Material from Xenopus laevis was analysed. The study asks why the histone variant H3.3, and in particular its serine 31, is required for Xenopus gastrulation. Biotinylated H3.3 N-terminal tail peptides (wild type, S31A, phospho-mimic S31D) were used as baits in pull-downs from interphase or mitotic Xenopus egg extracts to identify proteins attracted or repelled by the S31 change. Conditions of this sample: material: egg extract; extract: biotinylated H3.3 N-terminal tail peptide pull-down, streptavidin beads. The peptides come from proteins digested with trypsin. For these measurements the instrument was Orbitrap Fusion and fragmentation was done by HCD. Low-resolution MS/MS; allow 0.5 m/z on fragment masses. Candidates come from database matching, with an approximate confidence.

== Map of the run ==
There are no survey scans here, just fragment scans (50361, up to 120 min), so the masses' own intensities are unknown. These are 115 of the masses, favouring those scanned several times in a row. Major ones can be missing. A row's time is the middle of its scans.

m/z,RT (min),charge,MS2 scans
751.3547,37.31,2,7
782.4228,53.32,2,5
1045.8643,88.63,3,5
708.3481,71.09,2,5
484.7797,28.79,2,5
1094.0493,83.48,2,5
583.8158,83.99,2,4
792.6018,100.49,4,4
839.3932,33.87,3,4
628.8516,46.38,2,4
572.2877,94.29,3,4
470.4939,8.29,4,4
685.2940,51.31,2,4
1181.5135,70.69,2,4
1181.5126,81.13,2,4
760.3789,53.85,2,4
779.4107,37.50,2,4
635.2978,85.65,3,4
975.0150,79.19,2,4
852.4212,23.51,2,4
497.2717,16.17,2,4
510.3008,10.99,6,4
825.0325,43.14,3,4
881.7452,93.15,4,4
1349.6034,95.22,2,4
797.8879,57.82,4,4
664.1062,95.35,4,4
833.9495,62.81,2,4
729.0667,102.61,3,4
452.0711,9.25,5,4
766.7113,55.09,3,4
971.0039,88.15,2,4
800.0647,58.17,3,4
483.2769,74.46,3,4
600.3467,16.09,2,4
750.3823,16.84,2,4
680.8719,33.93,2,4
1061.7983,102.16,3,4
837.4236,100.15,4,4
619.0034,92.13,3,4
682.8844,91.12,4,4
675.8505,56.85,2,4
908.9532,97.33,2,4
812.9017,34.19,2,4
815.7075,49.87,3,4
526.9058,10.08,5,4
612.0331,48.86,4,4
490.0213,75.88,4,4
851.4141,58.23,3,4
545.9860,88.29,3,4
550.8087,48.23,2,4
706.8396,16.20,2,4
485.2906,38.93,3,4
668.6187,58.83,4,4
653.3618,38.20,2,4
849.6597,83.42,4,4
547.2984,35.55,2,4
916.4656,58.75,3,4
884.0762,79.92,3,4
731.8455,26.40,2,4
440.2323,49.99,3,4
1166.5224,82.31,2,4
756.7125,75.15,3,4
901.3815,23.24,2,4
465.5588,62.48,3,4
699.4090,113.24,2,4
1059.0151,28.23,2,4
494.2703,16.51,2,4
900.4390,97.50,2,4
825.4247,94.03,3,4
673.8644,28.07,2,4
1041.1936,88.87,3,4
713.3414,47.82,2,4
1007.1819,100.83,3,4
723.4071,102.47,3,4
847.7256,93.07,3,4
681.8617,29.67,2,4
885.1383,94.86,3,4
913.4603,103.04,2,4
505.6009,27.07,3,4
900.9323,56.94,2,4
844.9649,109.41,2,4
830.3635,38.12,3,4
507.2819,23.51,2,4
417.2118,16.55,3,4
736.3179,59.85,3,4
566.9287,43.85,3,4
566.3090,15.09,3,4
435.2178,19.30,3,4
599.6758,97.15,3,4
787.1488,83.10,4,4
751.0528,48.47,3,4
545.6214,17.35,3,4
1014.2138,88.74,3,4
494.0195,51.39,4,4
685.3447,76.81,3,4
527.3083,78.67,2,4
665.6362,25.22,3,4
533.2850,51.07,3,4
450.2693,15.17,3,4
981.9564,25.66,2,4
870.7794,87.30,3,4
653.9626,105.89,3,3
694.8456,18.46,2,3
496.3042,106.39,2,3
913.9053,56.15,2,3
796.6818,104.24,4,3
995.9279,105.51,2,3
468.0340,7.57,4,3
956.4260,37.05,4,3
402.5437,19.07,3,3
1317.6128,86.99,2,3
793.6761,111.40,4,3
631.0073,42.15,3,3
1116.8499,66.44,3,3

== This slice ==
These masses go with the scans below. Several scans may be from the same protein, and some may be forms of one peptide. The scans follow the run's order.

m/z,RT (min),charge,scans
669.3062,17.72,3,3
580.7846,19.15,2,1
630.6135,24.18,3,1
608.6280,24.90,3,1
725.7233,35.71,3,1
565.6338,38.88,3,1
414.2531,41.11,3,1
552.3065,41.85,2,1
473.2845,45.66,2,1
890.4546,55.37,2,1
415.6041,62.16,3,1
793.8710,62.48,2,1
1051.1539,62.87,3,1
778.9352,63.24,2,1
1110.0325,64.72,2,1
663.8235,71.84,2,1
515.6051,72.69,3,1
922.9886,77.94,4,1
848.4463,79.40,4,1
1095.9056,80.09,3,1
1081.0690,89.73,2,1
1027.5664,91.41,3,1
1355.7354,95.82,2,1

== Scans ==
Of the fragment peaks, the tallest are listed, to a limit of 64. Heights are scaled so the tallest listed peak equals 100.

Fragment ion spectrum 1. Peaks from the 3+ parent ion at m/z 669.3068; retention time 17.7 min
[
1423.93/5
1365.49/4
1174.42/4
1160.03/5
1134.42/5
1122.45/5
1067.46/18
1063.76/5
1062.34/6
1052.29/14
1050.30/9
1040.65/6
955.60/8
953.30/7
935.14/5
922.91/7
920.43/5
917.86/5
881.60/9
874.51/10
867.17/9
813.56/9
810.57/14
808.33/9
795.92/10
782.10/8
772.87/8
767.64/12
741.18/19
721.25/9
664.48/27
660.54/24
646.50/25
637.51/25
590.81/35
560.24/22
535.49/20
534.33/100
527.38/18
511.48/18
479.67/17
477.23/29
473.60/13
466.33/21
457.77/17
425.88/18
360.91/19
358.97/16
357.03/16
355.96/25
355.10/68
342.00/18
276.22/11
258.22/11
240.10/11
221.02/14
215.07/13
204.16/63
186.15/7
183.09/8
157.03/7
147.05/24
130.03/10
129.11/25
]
Assignment: TGVHHYSGNNIELGTAC(triox)GK - probable
Protein: Large ribosomal subunit protein eL30 (rpl30.L, Q6GNF2)
Ions assigned:
y1-H2O	129.11
y1	147.05
y2-H2O	186.15
y2	204.16
b3-H2O	240.10
b3	258.22
y3	355.10
b9^2	477.23
y10^2	527.38
b10^2	534.33
b11^2	590.81
b12-H2O^2	646.50
b15-H2O^2	782.10
y8-H2O	808.33
b10	1067.46

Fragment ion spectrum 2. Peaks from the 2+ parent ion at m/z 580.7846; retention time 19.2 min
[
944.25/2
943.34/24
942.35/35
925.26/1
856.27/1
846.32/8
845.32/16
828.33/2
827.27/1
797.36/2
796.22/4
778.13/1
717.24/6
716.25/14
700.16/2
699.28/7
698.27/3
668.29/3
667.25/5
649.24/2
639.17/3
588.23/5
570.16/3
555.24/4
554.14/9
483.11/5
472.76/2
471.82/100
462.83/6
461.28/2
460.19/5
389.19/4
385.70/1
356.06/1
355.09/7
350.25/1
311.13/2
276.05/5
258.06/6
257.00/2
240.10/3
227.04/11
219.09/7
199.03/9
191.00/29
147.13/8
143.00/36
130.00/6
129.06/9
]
Assignment: SMPEQQALEK - uncertain or SMPEQQAIEK - uncertain
The sequence fits with Ile and with Leu.
Protein: Large ribosomal subunit protein eL30 (rpl30.L, Q6GNF2)
Ions assigned for the first candidate:
y1-H2O	129.06
y1	147.13
a2	191.00
b2	219.09
y2-H2O	258.06
y2	276.05
y3	389.19
y4	460.19
y4 isotope	461.28
y8^2	471.82
y5-H2O	570.16
y5	588.23
y6-H2O	698.27
y6-NH3	699.28
y6-NH3 isotope	700.16
y6	716.25
y6 isotope	717.24
y7-NH3	828.33
y7	845.32
y7 isotope	846.32
y8	942.35
y8 isotope	943.34

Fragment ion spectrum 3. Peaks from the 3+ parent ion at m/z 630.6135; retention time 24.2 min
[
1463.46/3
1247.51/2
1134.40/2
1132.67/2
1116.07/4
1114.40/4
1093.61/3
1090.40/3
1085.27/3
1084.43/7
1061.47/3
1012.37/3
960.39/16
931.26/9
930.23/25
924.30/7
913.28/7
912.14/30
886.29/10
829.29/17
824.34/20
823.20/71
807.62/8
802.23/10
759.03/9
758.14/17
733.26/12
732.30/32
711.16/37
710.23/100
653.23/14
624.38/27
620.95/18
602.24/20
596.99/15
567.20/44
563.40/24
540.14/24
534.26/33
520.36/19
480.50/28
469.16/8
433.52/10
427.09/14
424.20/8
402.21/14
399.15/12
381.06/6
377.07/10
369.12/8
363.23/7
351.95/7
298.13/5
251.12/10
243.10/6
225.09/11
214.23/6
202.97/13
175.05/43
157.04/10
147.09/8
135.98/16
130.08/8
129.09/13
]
Assignment: SDSHSEDATHLGLYSDR - secure
Protein: Gem-associated protein 5-like isoform X1 (LOC108710817, A0A8J1MKQ4)
Ions assigned:
Imm-Y	135.98
y1-H2O	157.04
y1	175.05
b2	202.97
b4^2	214.23
y3	377.07
a4	399.15
b4	427.09
y8^2	480.50
y4	540.14
y15^3	563.40
y10^2	567.20
y11^2	624.38
y5	653.23
y6	710.23
y6 isotope	711.16
y13^2	732.30
b7	758.14
b7 isotope	759.03
y7	823.20
y7 isotope	824.34
b8	829.29
b9	930.23
b9 isotope	931.26
y8	960.39
y9	1061.47
y10-H2O	1114.40
y10	1132.67
y11	1247.51
y13	1463.46

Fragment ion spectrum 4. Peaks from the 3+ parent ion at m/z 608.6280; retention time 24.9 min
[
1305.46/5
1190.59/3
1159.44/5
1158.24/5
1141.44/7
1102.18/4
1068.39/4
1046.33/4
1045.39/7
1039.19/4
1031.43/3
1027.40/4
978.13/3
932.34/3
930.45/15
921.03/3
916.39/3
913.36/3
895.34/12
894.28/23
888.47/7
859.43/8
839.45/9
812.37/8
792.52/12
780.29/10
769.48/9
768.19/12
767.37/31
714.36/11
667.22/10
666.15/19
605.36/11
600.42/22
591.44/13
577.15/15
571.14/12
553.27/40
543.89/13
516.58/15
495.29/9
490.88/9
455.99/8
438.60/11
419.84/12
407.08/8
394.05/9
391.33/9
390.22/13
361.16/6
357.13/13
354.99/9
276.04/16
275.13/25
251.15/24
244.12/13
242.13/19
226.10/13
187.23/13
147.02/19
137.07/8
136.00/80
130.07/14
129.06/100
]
Assignment: LKDYDGSDYTIYDKK - secure
Protein: Velo1 (velo1.L, Q7T226)
Ions assigned:
y1-H2O	129.06
Imm-Y	136.00
y1	147.02
b2	242.13
y2	275.13
b3	357.13
y3	390.22
b8-H2O^2	438.60
y4	553.27
y6	767.37
y6 isotope	768.19
b14^2	839.45
b8	894.28
b8 isotope	895.34
y7-NH3	913.36
y7	930.45
y8-H2O	1027.40
y8	1045.39
y8 isotope	1046.33
b10-NH3	1141.44

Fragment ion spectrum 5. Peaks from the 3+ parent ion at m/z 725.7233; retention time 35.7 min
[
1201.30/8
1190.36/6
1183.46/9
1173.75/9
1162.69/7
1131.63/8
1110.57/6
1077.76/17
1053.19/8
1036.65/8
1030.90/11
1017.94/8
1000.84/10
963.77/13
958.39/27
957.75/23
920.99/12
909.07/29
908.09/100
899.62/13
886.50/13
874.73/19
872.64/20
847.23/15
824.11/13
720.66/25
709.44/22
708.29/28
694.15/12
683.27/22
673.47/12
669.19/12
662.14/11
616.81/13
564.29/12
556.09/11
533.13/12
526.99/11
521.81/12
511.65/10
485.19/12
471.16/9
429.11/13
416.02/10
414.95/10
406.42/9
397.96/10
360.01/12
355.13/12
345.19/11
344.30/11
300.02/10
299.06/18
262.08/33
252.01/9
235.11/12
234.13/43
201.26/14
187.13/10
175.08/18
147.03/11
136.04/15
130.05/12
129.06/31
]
Assignment: NFVAAQEALRQHHSLLGQR - secure
Protein: Gem-associated protein 5-like isoform X1 (LOC108710817, A0A8J1MKQ4)
Ions assigned:
y1	175.08
a2	234.13
b2	262.08
y3	360.01
b5-H2O	485.19
y10^2	616.81
y6	673.47
b12^2	683.27
y12^2	708.29
y15^2	872.64
y16^2	908.09
y17^2	957.75

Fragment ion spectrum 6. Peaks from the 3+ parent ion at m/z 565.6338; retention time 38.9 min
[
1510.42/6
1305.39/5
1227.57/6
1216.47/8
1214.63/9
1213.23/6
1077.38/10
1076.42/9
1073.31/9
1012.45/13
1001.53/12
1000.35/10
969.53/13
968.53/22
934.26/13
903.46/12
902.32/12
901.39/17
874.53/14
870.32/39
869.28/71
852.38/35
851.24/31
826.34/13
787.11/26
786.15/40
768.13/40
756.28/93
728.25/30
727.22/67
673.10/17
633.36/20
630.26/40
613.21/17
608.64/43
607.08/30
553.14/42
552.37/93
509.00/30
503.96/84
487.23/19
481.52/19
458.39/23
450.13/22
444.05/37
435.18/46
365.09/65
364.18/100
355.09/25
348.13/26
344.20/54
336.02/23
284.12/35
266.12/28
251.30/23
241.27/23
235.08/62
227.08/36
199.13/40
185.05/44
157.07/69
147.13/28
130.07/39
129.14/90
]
Assignment: ALALLHSYVPGSSDHK - secure
Protein: Gem-associated protein 5-like isoform X1 (LOC108710817, A0A8J1MKQ4)
Ions assigned:
y1	147.13
a2	157.07
b2	185.05
y2-H2O	266.12
y2	284.12
y7^2	364.18
b8^2	435.18
y11^2	607.08
y6-NH3	613.21
y6	630.26
y7	727.22
y7 isotope	728.25
y14^2	756.28
y8	826.34
b8	869.28
b8 isotope	870.32
b9	968.53
b9 isotope	969.53
y10	1076.42

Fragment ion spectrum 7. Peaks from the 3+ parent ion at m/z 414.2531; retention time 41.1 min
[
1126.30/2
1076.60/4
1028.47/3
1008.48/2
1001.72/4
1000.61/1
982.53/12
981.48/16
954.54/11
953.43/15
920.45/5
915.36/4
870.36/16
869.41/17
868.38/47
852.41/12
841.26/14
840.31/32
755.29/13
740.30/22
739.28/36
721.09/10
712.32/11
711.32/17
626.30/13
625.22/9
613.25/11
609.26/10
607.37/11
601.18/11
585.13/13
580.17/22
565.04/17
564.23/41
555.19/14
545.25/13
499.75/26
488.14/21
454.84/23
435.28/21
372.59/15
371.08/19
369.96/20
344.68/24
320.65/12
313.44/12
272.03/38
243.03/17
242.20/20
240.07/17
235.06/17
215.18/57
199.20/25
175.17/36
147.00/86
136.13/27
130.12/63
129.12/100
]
Assignment: LEQMRPLLIK - secure
Protein: DNA polymerase delta subunit 2 (pold2, O93610)
Ions assigned:
y1-H2O	129.12
y1	147.00
a2	215.18
b5-H2O^2	320.65
y8^2	499.75
y9^2	564.23
y6	739.28
y6 isotope	740.30
b6	755.29
b7	868.38
b7 isotope	869.41
b8	981.48
b8 isotope	982.53
b9-H2O	1076.60

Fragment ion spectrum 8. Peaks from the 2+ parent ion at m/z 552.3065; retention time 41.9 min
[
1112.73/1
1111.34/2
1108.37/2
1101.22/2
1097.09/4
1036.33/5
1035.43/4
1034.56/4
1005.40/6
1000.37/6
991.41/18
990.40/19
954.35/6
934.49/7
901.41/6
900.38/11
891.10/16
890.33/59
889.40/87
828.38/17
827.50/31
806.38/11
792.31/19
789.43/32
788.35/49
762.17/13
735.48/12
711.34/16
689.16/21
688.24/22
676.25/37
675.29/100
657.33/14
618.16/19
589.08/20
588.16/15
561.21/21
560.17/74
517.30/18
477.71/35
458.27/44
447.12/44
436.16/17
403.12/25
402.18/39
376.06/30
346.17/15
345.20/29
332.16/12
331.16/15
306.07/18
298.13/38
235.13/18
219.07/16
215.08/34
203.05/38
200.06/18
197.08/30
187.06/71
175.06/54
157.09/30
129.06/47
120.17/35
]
Assignment: LTTLDLASNR - secure
Protein: Protein phosphatase 1 regulatory subunit 7 (ppp1r7.L, A0A974CW24)
Ions assigned:
y1-H2O	157.09
y1	175.06
a2	187.06
b2-H2O	197.08
b2	215.08
b3-H2O	298.13
y3	376.06
y8-H2O^2	436.16
y4	447.12
y5	560.17
y5 isotope	561.21
b6	657.33
y6	675.29
y6 isotope	676.25
y7	788.35
y7 isotope	789.43
y8	889.40
y8 isotope	890.33
y9	990.40

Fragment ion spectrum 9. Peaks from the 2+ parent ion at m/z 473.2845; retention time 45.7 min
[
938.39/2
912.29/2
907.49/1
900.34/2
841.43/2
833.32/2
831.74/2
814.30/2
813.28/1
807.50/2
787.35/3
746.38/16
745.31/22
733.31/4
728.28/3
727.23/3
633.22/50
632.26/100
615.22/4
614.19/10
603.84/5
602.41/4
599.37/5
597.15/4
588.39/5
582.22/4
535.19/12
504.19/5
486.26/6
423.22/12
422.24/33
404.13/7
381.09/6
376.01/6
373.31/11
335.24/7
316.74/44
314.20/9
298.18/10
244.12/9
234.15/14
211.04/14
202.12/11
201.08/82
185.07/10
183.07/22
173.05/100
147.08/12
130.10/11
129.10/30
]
Assignment: SLLPISTSK - secure
Protein: Gem-associated protein 5-like isoform X1 (LOC108710817, A0A8J1MKQ4)
Ions assigned:
y1-H2O	129.10
y1	147.08
a2	173.05
b2-H2O	183.07
b2	201.08
y2	234.15
b3	314.20
y6^2	316.74
y3	335.24
y7^2	373.31
y4-H2O	404.13
y4	422.24
y4 isotope	423.22
y5	535.19
y6	632.26
y6 isotope	633.22
y7	745.31

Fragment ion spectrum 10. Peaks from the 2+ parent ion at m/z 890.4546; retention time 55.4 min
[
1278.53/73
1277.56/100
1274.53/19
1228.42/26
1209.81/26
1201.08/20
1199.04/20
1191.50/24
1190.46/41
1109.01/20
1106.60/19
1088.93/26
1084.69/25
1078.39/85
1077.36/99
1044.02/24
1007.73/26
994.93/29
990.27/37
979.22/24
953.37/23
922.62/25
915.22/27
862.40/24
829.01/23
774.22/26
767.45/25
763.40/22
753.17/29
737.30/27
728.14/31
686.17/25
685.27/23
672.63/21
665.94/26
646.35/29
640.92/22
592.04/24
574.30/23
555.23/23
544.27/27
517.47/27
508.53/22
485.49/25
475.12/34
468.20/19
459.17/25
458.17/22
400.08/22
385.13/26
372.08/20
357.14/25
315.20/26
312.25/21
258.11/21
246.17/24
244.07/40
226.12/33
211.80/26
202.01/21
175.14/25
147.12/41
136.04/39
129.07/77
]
Assignment: TSSNLSISSEEASQLVK - secure
Protein: COMM domain-containing protein 9 (commd9.L, A0A8J0UZ54)
Ions assigned:
y1-H2O	129.07
y1	147.12
y2	246.17
b4-H2O	372.08
a5	475.12
y5	574.30
b7-H2O	685.27
b7-NH3	686.17
y7	774.22
y9	990.27
y10	1077.36
y10 isotope	1078.39
y11	1190.46
y11 isotope	1191.50
y12	1277.56
y12 isotope	1278.53

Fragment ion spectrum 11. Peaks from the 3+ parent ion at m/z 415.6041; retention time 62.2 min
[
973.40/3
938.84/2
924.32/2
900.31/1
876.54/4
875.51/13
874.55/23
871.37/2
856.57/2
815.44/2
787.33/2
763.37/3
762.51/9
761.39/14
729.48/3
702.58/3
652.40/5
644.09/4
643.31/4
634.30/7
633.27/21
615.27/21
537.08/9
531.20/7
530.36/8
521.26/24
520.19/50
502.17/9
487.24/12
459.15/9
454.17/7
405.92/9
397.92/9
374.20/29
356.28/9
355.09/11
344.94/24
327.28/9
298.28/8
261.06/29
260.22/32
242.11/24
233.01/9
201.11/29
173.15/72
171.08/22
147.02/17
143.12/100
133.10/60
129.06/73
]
Assignment: AVTVLKLPYLK - secure
Protein: Gem-associated protein 5-like isoform X1 (LOC108710817, A0A8J1MKQ4)
Ions assigned:
y1-H2O	129.06
a2	143.12
y1	147.02
b2	171.08
y2-H2O	242.11
y2	260.22
y8^2	487.24
y4-H2O	502.17
y4	520.19
y5	633.27
y5 isotope	634.30
y6	761.39
y7	874.55
y7 isotope	875.51

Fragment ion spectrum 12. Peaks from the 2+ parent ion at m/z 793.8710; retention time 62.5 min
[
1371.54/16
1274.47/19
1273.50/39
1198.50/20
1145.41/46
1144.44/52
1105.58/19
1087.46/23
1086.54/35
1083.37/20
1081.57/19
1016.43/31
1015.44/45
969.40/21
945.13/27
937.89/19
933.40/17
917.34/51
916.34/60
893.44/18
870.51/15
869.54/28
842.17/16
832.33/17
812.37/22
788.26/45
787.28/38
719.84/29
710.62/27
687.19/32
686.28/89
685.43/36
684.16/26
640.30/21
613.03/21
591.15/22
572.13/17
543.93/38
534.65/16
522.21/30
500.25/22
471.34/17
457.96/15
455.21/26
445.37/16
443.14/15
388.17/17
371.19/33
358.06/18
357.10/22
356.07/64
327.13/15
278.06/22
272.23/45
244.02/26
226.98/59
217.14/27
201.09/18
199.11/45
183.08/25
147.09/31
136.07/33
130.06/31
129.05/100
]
Assignment: TDPEEVETWEVPR - secure
Protein: Velo1 (velo1.L, Q7T226)
Ions assigned:
b2	217.14
y2	272.23
y3	371.19
b4	443.14
y4	500.25
b5	572.13
y5	686.28
y5 isotope	687.19
y6	787.28
y7	916.34
y8	1015.44
y8 isotope	1016.43
y9	1144.44
y9 isotope	1145.41
b10-H2O	1198.50
y10	1273.50
y10 isotope	1274.47

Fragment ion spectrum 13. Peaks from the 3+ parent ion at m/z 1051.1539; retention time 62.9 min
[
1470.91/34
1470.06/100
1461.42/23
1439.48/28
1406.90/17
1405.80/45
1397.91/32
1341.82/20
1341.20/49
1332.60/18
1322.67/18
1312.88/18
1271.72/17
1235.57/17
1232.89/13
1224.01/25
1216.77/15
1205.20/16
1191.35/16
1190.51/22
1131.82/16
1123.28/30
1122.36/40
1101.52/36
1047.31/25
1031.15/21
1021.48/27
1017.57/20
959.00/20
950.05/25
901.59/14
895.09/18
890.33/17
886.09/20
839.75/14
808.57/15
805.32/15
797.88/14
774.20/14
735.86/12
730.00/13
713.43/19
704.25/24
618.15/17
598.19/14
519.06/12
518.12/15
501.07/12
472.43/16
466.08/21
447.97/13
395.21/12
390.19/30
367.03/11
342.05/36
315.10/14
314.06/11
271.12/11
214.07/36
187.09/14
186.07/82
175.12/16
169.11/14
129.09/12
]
Assignment: NVGAEGEDTNIRDLTEDSITSETSVQNEK - secure
Protein: non-specific serine/threonine protein kinase (nek1.L, A0A8J1MUY7)
Ions assigned:
y1-H2O	129.09
a2	186.07
b2	214.07
b3	271.12
b4	342.05
y3	390.19
y4-NH3	501.07
y4	518.12
y6	704.25
y7	805.32
b18-H2O^2	950.05
b18^2	959.00
y18-H2O^2	1017.57
y9	1021.48
y10	1122.36
y10 isotope	1123.28
y21^2	1190.51
y11	1235.57
y23^2	1312.88
y12	1322.67
y24^2	1341.20
y25^2	1405.80
y27^2	1470.06

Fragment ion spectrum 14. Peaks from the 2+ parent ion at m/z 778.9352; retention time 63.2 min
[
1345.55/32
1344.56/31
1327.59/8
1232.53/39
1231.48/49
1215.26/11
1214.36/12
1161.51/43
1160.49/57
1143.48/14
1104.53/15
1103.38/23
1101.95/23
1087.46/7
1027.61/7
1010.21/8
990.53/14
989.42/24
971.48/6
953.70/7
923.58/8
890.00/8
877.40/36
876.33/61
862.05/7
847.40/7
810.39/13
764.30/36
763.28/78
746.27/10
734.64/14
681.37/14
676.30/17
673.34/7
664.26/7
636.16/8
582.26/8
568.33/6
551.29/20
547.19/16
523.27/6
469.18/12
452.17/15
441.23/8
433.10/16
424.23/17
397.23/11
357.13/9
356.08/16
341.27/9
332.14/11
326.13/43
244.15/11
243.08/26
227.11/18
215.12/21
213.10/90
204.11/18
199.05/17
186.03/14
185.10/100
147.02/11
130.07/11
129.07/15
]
Assignment: VILAGNLLSENTQGK - secure
Protein: DNA polymerase delta subunit 2 (pold2, O93610)
Ions assigned:
y1-H2O	129.07
y1	147.02
a2	185.10
y2	204.11
b2	213.10
b3	326.13
y3	332.14
b4	397.23
y4	433.10
y5	547.19
b6-NH3	551.29
b6	568.33
b7-NH3	664.26
y13^2	673.34
y6	676.30
b7	681.37
y7-NH3	746.27
y7	763.28
y7 isotope	764.30
y8	876.33
y8 isotope	877.40
y9-H2O	971.48
y9	989.42
y9 isotope	990.53
y10	1103.38
y10 isotope	1104.53
y11-NH3	1143.48
y11	1160.49
y11 isotope	1161.51
y12	1231.48
y12 isotope	1232.53
y13-NH3	1327.59
y13	1344.56
y13 isotope	1345.55

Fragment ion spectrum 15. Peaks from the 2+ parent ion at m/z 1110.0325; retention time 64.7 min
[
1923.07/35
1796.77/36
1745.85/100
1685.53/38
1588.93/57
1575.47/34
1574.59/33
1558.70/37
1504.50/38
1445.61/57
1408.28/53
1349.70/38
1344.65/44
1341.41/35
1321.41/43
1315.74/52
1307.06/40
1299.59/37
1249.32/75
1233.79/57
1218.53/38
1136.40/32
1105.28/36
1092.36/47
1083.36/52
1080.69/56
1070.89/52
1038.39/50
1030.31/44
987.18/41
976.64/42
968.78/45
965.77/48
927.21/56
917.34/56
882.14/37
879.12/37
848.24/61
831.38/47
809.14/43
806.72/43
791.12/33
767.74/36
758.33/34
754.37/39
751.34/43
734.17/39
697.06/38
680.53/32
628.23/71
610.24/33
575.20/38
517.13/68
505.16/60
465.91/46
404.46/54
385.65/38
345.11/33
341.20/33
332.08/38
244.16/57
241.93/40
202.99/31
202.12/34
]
Assignment: TTSNLQLNELEQNNDNFPK - secure
Protein: protein SCAF11 isoform X1 (scaf11.L, A0A1L8GYQ9)
Ions assigned:
y2	244.16
y4	505.16
b5	517.13
b6-NH3	628.23
y6	734.17
b7	758.33
y7	848.24
y9	1105.28
y10	1218.53
y13	1574.59
y13 isotope	1575.47

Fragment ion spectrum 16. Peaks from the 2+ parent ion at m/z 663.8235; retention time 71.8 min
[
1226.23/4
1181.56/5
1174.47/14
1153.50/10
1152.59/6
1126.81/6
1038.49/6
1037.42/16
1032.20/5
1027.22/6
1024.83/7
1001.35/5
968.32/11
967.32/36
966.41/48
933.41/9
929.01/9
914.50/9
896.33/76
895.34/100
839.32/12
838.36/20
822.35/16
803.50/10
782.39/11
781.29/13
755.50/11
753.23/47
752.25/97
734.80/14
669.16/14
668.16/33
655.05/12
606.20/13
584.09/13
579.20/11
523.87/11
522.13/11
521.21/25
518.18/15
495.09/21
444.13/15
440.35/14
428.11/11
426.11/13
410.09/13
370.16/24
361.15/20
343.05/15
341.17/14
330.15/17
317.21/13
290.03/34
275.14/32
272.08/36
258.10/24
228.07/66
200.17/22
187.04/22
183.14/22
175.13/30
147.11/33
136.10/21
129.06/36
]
Assignment: SSDAAGGLFGFAAR - secure
Protein: Gem-associated protein 5-like isoform X1 (LOC108710817, A0A8J1MKQ4)
Ions assigned:
a2	147.11
y1 or b2	175.13
y2-H2O	228.07
b3-H2O	272.08
b3	290.03
y3	317.21
b4-H2O	343.05
b4	361.15
a7	518.18
y5	521.21
y5 isotope	522.13
precursor-H2O^2	655.05
y6	668.16
y6 isotope	669.16
y7	781.29
y8	838.36
y8 isotope	839.32
y9	895.34
y10	966.41
y10 isotope	967.32
y11	1037.42
y11 isotope	1038.49

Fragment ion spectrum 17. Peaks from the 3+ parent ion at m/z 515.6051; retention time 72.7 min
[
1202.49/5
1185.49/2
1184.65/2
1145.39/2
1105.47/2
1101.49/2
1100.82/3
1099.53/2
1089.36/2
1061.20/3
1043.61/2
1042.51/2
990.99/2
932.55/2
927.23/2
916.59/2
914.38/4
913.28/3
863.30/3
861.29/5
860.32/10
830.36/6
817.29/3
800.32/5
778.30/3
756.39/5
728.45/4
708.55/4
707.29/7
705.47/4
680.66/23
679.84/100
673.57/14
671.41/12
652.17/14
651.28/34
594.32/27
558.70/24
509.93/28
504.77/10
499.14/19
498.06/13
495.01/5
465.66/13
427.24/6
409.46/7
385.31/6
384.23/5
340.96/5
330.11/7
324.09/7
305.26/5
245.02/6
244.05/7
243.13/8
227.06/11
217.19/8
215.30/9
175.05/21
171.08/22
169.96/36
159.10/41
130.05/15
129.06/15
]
Assignment: WGNAGELMEIIRR - secure
Protein: Translation initiation factor eIF2B subunit beta (eif2b2.L, A0A1L8F992)
Ions assigned:
Imm-W	159.10
y1	175.05
b4^2	215.30
a3	330.11
y6^2	409.46
y3-NH3	427.24
y7^2	465.66
precursor-H2O^3	509.93
y9^2	558.70
y10^2	594.32
y11^2	651.28
y12^2	679.84
b7	728.45
y6	817.29
b10	1101.49

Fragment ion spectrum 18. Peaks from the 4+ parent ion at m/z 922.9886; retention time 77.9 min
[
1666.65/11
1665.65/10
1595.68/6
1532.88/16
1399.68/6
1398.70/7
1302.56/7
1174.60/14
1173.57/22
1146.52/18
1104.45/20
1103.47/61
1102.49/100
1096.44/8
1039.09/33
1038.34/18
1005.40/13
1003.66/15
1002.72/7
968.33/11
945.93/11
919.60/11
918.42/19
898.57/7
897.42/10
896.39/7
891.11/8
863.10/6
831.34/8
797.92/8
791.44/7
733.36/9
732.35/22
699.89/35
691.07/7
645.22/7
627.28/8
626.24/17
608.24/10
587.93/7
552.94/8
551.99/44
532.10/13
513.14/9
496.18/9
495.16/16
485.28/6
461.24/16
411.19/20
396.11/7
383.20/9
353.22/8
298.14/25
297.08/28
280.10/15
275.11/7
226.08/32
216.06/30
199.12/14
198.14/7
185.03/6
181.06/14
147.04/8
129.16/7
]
Assignment: SQPTVLPSQASVQPNRPFAVDAPQAPSSVSIASVQK - secure
Protein: a variant or close relative of Nuclear pore complex protein Nup214 (nup214.L, Q9PVZ2)
Ions assigned:
y1	147.04
b2-H2O	198.14
b2	216.06
y2	275.11
b4-H2O	396.11
y4	461.24
a5	485.28
b5-H2O	495.16
b5	513.14
y5	532.10
y11^2	551.99
b6-H2O	608.24
b6	626.24
y6	645.22
y14^2	699.89
y7	732.35
y7 isotope	733.36
y8	831.34
y9	918.42
y9 isotope	919.60
b18^2	968.33
b19^2	1003.66
y10	1005.40
b11	1096.44
y11	1102.49
y11 isotope	1103.47
b22^2	1146.52
y12	1173.57
y12 isotope	1174.60
y14	1398.70
y14 isotope	1399.68

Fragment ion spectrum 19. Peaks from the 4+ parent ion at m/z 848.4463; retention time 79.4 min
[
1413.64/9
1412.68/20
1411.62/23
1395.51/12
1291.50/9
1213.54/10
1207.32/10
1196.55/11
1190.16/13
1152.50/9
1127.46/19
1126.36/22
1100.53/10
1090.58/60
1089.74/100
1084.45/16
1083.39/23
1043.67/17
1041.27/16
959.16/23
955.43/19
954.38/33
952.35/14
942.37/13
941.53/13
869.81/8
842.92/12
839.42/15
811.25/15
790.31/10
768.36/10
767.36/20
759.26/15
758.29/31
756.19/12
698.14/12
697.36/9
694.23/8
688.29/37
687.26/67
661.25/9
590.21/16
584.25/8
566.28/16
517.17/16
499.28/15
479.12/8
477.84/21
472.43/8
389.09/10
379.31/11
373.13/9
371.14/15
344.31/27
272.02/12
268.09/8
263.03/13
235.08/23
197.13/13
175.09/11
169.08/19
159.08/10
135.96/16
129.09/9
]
Assignment: TTSVQPGLGTASLPFQSGLHPATSTPVAPSQSIR - probable
Protein: Nuclear pore complex protein Nup214 (nup214.L, Q9PVZ2)
Ions assigned:
y1	175.09
b3-H2O	272.02
y6^2	344.31
b4	389.09
y9^2	477.84
b5	517.17
y5	590.21
y6	687.26
y6 isotope	688.29
y7	758.29
y7 isotope	759.26
b8-NH3	767.36
b8-NH3 isotope	768.36
y26^3	869.81
y9	954.38
y9 isotope	955.43
y20^2	1041.27
b12-NH3	1083.39
b12-NH3 isotope	1084.45
y21^2	1089.74
b12	1100.53
b13-NH3	1196.55
b13	1213.54
y14	1411.62
y14 isotope	1412.68

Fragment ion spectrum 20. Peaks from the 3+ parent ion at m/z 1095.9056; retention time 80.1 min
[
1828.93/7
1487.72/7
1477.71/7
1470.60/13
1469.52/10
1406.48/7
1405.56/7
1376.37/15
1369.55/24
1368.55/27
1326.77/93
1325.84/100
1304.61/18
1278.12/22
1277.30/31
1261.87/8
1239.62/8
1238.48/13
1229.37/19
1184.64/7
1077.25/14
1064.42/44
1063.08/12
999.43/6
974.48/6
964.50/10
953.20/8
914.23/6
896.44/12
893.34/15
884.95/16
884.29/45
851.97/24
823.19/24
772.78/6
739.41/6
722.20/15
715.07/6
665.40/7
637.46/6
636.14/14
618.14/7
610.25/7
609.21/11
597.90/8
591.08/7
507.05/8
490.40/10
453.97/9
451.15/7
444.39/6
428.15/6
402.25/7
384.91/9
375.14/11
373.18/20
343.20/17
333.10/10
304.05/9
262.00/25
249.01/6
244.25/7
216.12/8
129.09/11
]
Assignment: FNASDTPPPATISSAAALSFTPTSKPNATVPVK - probable
Protein: Nuclear pore complex protein Nup214 (nup214.L, Q9PVZ2)
Ions assigned:
y1-H2O	129.09
b2	262.00
b3	333.10
y3	343.20
b4-H2O	402.25
a5	507.05
b6-H2O	618.14
b6	636.14
b7-H2O	715.07
y26^3	851.97
y27^3	884.29
b22-H2O^2	1064.42
a12	1184.64
y12	1238.48
y12 isotope	1239.62
y26^2	1277.30
y27^2	1325.84
b14-H2O	1368.55
y28^2	1376.37
y30^2	1477.71
y18	1828.93

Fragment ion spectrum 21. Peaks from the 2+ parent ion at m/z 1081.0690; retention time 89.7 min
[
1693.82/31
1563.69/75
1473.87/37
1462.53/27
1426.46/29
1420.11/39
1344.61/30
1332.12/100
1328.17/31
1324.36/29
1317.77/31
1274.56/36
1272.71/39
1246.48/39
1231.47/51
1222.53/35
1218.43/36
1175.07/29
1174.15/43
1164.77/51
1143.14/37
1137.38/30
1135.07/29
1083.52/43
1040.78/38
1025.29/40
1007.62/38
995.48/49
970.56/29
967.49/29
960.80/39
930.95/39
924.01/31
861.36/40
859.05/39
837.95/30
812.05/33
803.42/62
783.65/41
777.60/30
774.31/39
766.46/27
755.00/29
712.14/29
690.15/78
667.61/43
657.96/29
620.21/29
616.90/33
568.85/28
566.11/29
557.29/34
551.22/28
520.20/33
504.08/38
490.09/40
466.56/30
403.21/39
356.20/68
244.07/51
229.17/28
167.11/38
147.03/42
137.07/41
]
Assignment: LQNLETMTNLTVLSVQSNR - probable
Protein: Protein phosphatase 1 regulatory subunit 7 (ppp1r7.L, A0A974CW24)
Ions assigned:
b3	356.20
y4	504.08
y6	690.15
y7	803.42
y15-H2O^2	837.95
y17^2	960.80
y13	1462.53
y14	1563.69

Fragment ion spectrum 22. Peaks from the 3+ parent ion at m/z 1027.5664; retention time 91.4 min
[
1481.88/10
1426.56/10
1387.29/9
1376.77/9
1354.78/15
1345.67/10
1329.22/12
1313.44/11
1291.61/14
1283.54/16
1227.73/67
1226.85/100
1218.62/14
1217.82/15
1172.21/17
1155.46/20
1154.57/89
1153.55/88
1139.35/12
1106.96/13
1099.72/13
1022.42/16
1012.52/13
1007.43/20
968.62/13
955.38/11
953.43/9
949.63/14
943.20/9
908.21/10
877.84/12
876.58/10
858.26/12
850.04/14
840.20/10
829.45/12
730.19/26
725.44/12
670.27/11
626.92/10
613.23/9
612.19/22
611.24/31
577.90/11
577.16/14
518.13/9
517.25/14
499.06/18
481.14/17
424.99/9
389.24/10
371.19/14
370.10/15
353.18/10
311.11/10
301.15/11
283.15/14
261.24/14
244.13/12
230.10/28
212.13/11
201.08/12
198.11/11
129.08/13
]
Assignment: QTASQIPAASLTESTLQTVPQVVNVKELK - secure
Protein: Nuclear pore complex protein Nup214 (nup214.L, Q9PVZ2)
Ions assigned:
y1-H2O	129.08
b2	230.10
b3	301.15
b4-H2O	370.10
y3	389.24
b5-NH3 or y4-H2O	499.06
y4	517.25
b6-H2O	611.24
y11^2	626.92
y6	730.19
y7	829.45
b10	955.38
y18^2	1007.43
y20^2	1106.96
y10	1153.55
y23^2	1226.85
y24^2	1283.54
y27^2	1426.56
y13	1481.88

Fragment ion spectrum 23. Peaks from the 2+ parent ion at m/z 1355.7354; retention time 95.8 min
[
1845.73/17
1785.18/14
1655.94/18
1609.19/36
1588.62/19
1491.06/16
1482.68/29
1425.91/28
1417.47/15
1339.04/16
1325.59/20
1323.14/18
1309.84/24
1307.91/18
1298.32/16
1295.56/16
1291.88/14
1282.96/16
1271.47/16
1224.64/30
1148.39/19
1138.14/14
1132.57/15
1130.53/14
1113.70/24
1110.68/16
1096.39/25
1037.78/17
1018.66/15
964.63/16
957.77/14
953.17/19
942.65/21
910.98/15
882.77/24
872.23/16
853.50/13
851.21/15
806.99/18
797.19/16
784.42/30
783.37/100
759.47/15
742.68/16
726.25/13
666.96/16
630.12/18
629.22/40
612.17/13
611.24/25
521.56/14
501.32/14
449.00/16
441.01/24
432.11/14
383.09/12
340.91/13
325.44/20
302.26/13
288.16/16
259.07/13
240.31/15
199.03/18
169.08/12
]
Assignment: QTASQIPAASLTESTLQTVPQVVNVK - probable
Protein: Nuclear pore complex protein Nup214 (nup214.L, Q9PVZ2)
Ions assigned:
b6-H2O	611.24
b6	629.22
b6 isotope	630.12
b7	726.25
y7	783.37
y7 isotope	784.42
b8	797.19
y11	1224.64
y25^2	1291.88
y12	1325.59

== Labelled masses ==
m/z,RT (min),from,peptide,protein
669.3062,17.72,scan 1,TGVHHYSGNNIELGTAC(triox)GK,rpl30.L
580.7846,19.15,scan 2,SMPEQQALEK (I or L uncertain),rpl30.L
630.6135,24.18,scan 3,SDSHSEDATHLGLYSDR,Gem-associated protein 5-like isoform X1 (A0A8J1MKQ4)
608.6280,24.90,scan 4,LKDYDGSDYTIYDKK,velo1.L
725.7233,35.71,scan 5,NFVAAQEALRQHHSLLGQR,Gem-associated protein 5-like isoform X1 (A0A8J1MKQ4)
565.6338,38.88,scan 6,ALALLHSYVPGSSDHK,Gem-associated protein 5-like isoform X1 (A0A8J1MKQ4)
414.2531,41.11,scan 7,LEQMRPLLIK,pold2
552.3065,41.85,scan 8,LTTLDLASNR,ppp1r7.L
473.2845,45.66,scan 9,SLLPISTSK,Gem-associated protein 5-like isoform X1 (A0A8J1MKQ4)
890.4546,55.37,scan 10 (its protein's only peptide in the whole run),TSSNLSISSEEASQLVK,commd9.L (rests on one peptide)
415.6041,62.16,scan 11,AVTVLKLPYLK,Gem-associated protein 5-like isoform X1 (A0A8J1MKQ4)
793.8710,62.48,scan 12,TDPEEVETWEVPR,velo1.L
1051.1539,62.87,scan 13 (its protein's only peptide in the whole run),NVGAEGEDTNIRDLTEDSITSETSVQNEK,nek1.L (rests on one peptide)
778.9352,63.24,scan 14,VILAGNLLSENTQGK,pold2
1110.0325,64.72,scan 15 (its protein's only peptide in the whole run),TTSNLQLNELEQNNDNFPK,scaf11.L (rests on one peptide)
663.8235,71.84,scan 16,SSDAAGGLFGFAAR,Gem-associated protein 5-like isoform X1 (A0A8J1MKQ4)
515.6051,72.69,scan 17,WGNAGELMEIIRR,eif2b2.L
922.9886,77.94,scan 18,SQPTVLPSQASVQPNRPFAVDAPQAPSSVSIASVQK,a variant or close relative of nup214.L
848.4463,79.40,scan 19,TTSVQPGLGTASLPFQSGLHPATSTPVAPSQSIR,nup214.L
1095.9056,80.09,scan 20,FNASDTPPPATISSAAALSFTPTSKPNATVPVK,nup214.L
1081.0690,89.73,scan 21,LQNLETMTNLTVLSVQSNR,ppp1r7.L
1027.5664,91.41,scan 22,QTASQIPAASLTESTLQTVPQVVNVKELK,nup214.L
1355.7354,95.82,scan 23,QTASQIPAASLTESTLQTVPQVVNVK,nup214.L

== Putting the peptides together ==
- Scans 1 and 2: 2 peptides of Large ribosomal subunit protein eL30 (rpl30.L, Q6GNF2). These scans cover residues 69-87 and 107-116 of its 116 residues.
- Scans 3, 5, 6, 9, 11 and 16: 6 peptides of Gem-associated protein 5-like isoform X1 (LOC108710817, A0A8J1MKQ4). These scans cover residues 42-55, 272-282, 851-859, 887-903, 1104-1122 and 1468-1483 of its 1494 residues.
- Scans 4 and 12: 2 peptides of Velo1 (velo1.L, Q7T226). These scans cover residues 648-662 and 744-756 of its 779 residues.
- Scans 7 and 14: 2 peptides of DNA polymerase delta subunit 2 (pold2, O93610). These scans cover residues 58-67 and 241-255 of its 463 residues.
- Scans 8 and 21: 2 peptides of Protein phosphatase 1 regulatory subunit 7 (ppp1r7.L, A0A974CW24). These scans cover residues 244-262 and 297-306 of its 381 residues.
- Scans 18, 19, 20, 22 and 23: 5 peptides of Nuclear pore complex protein Nup214 (nup214.L, Q9PVZ2) or of its close relatives.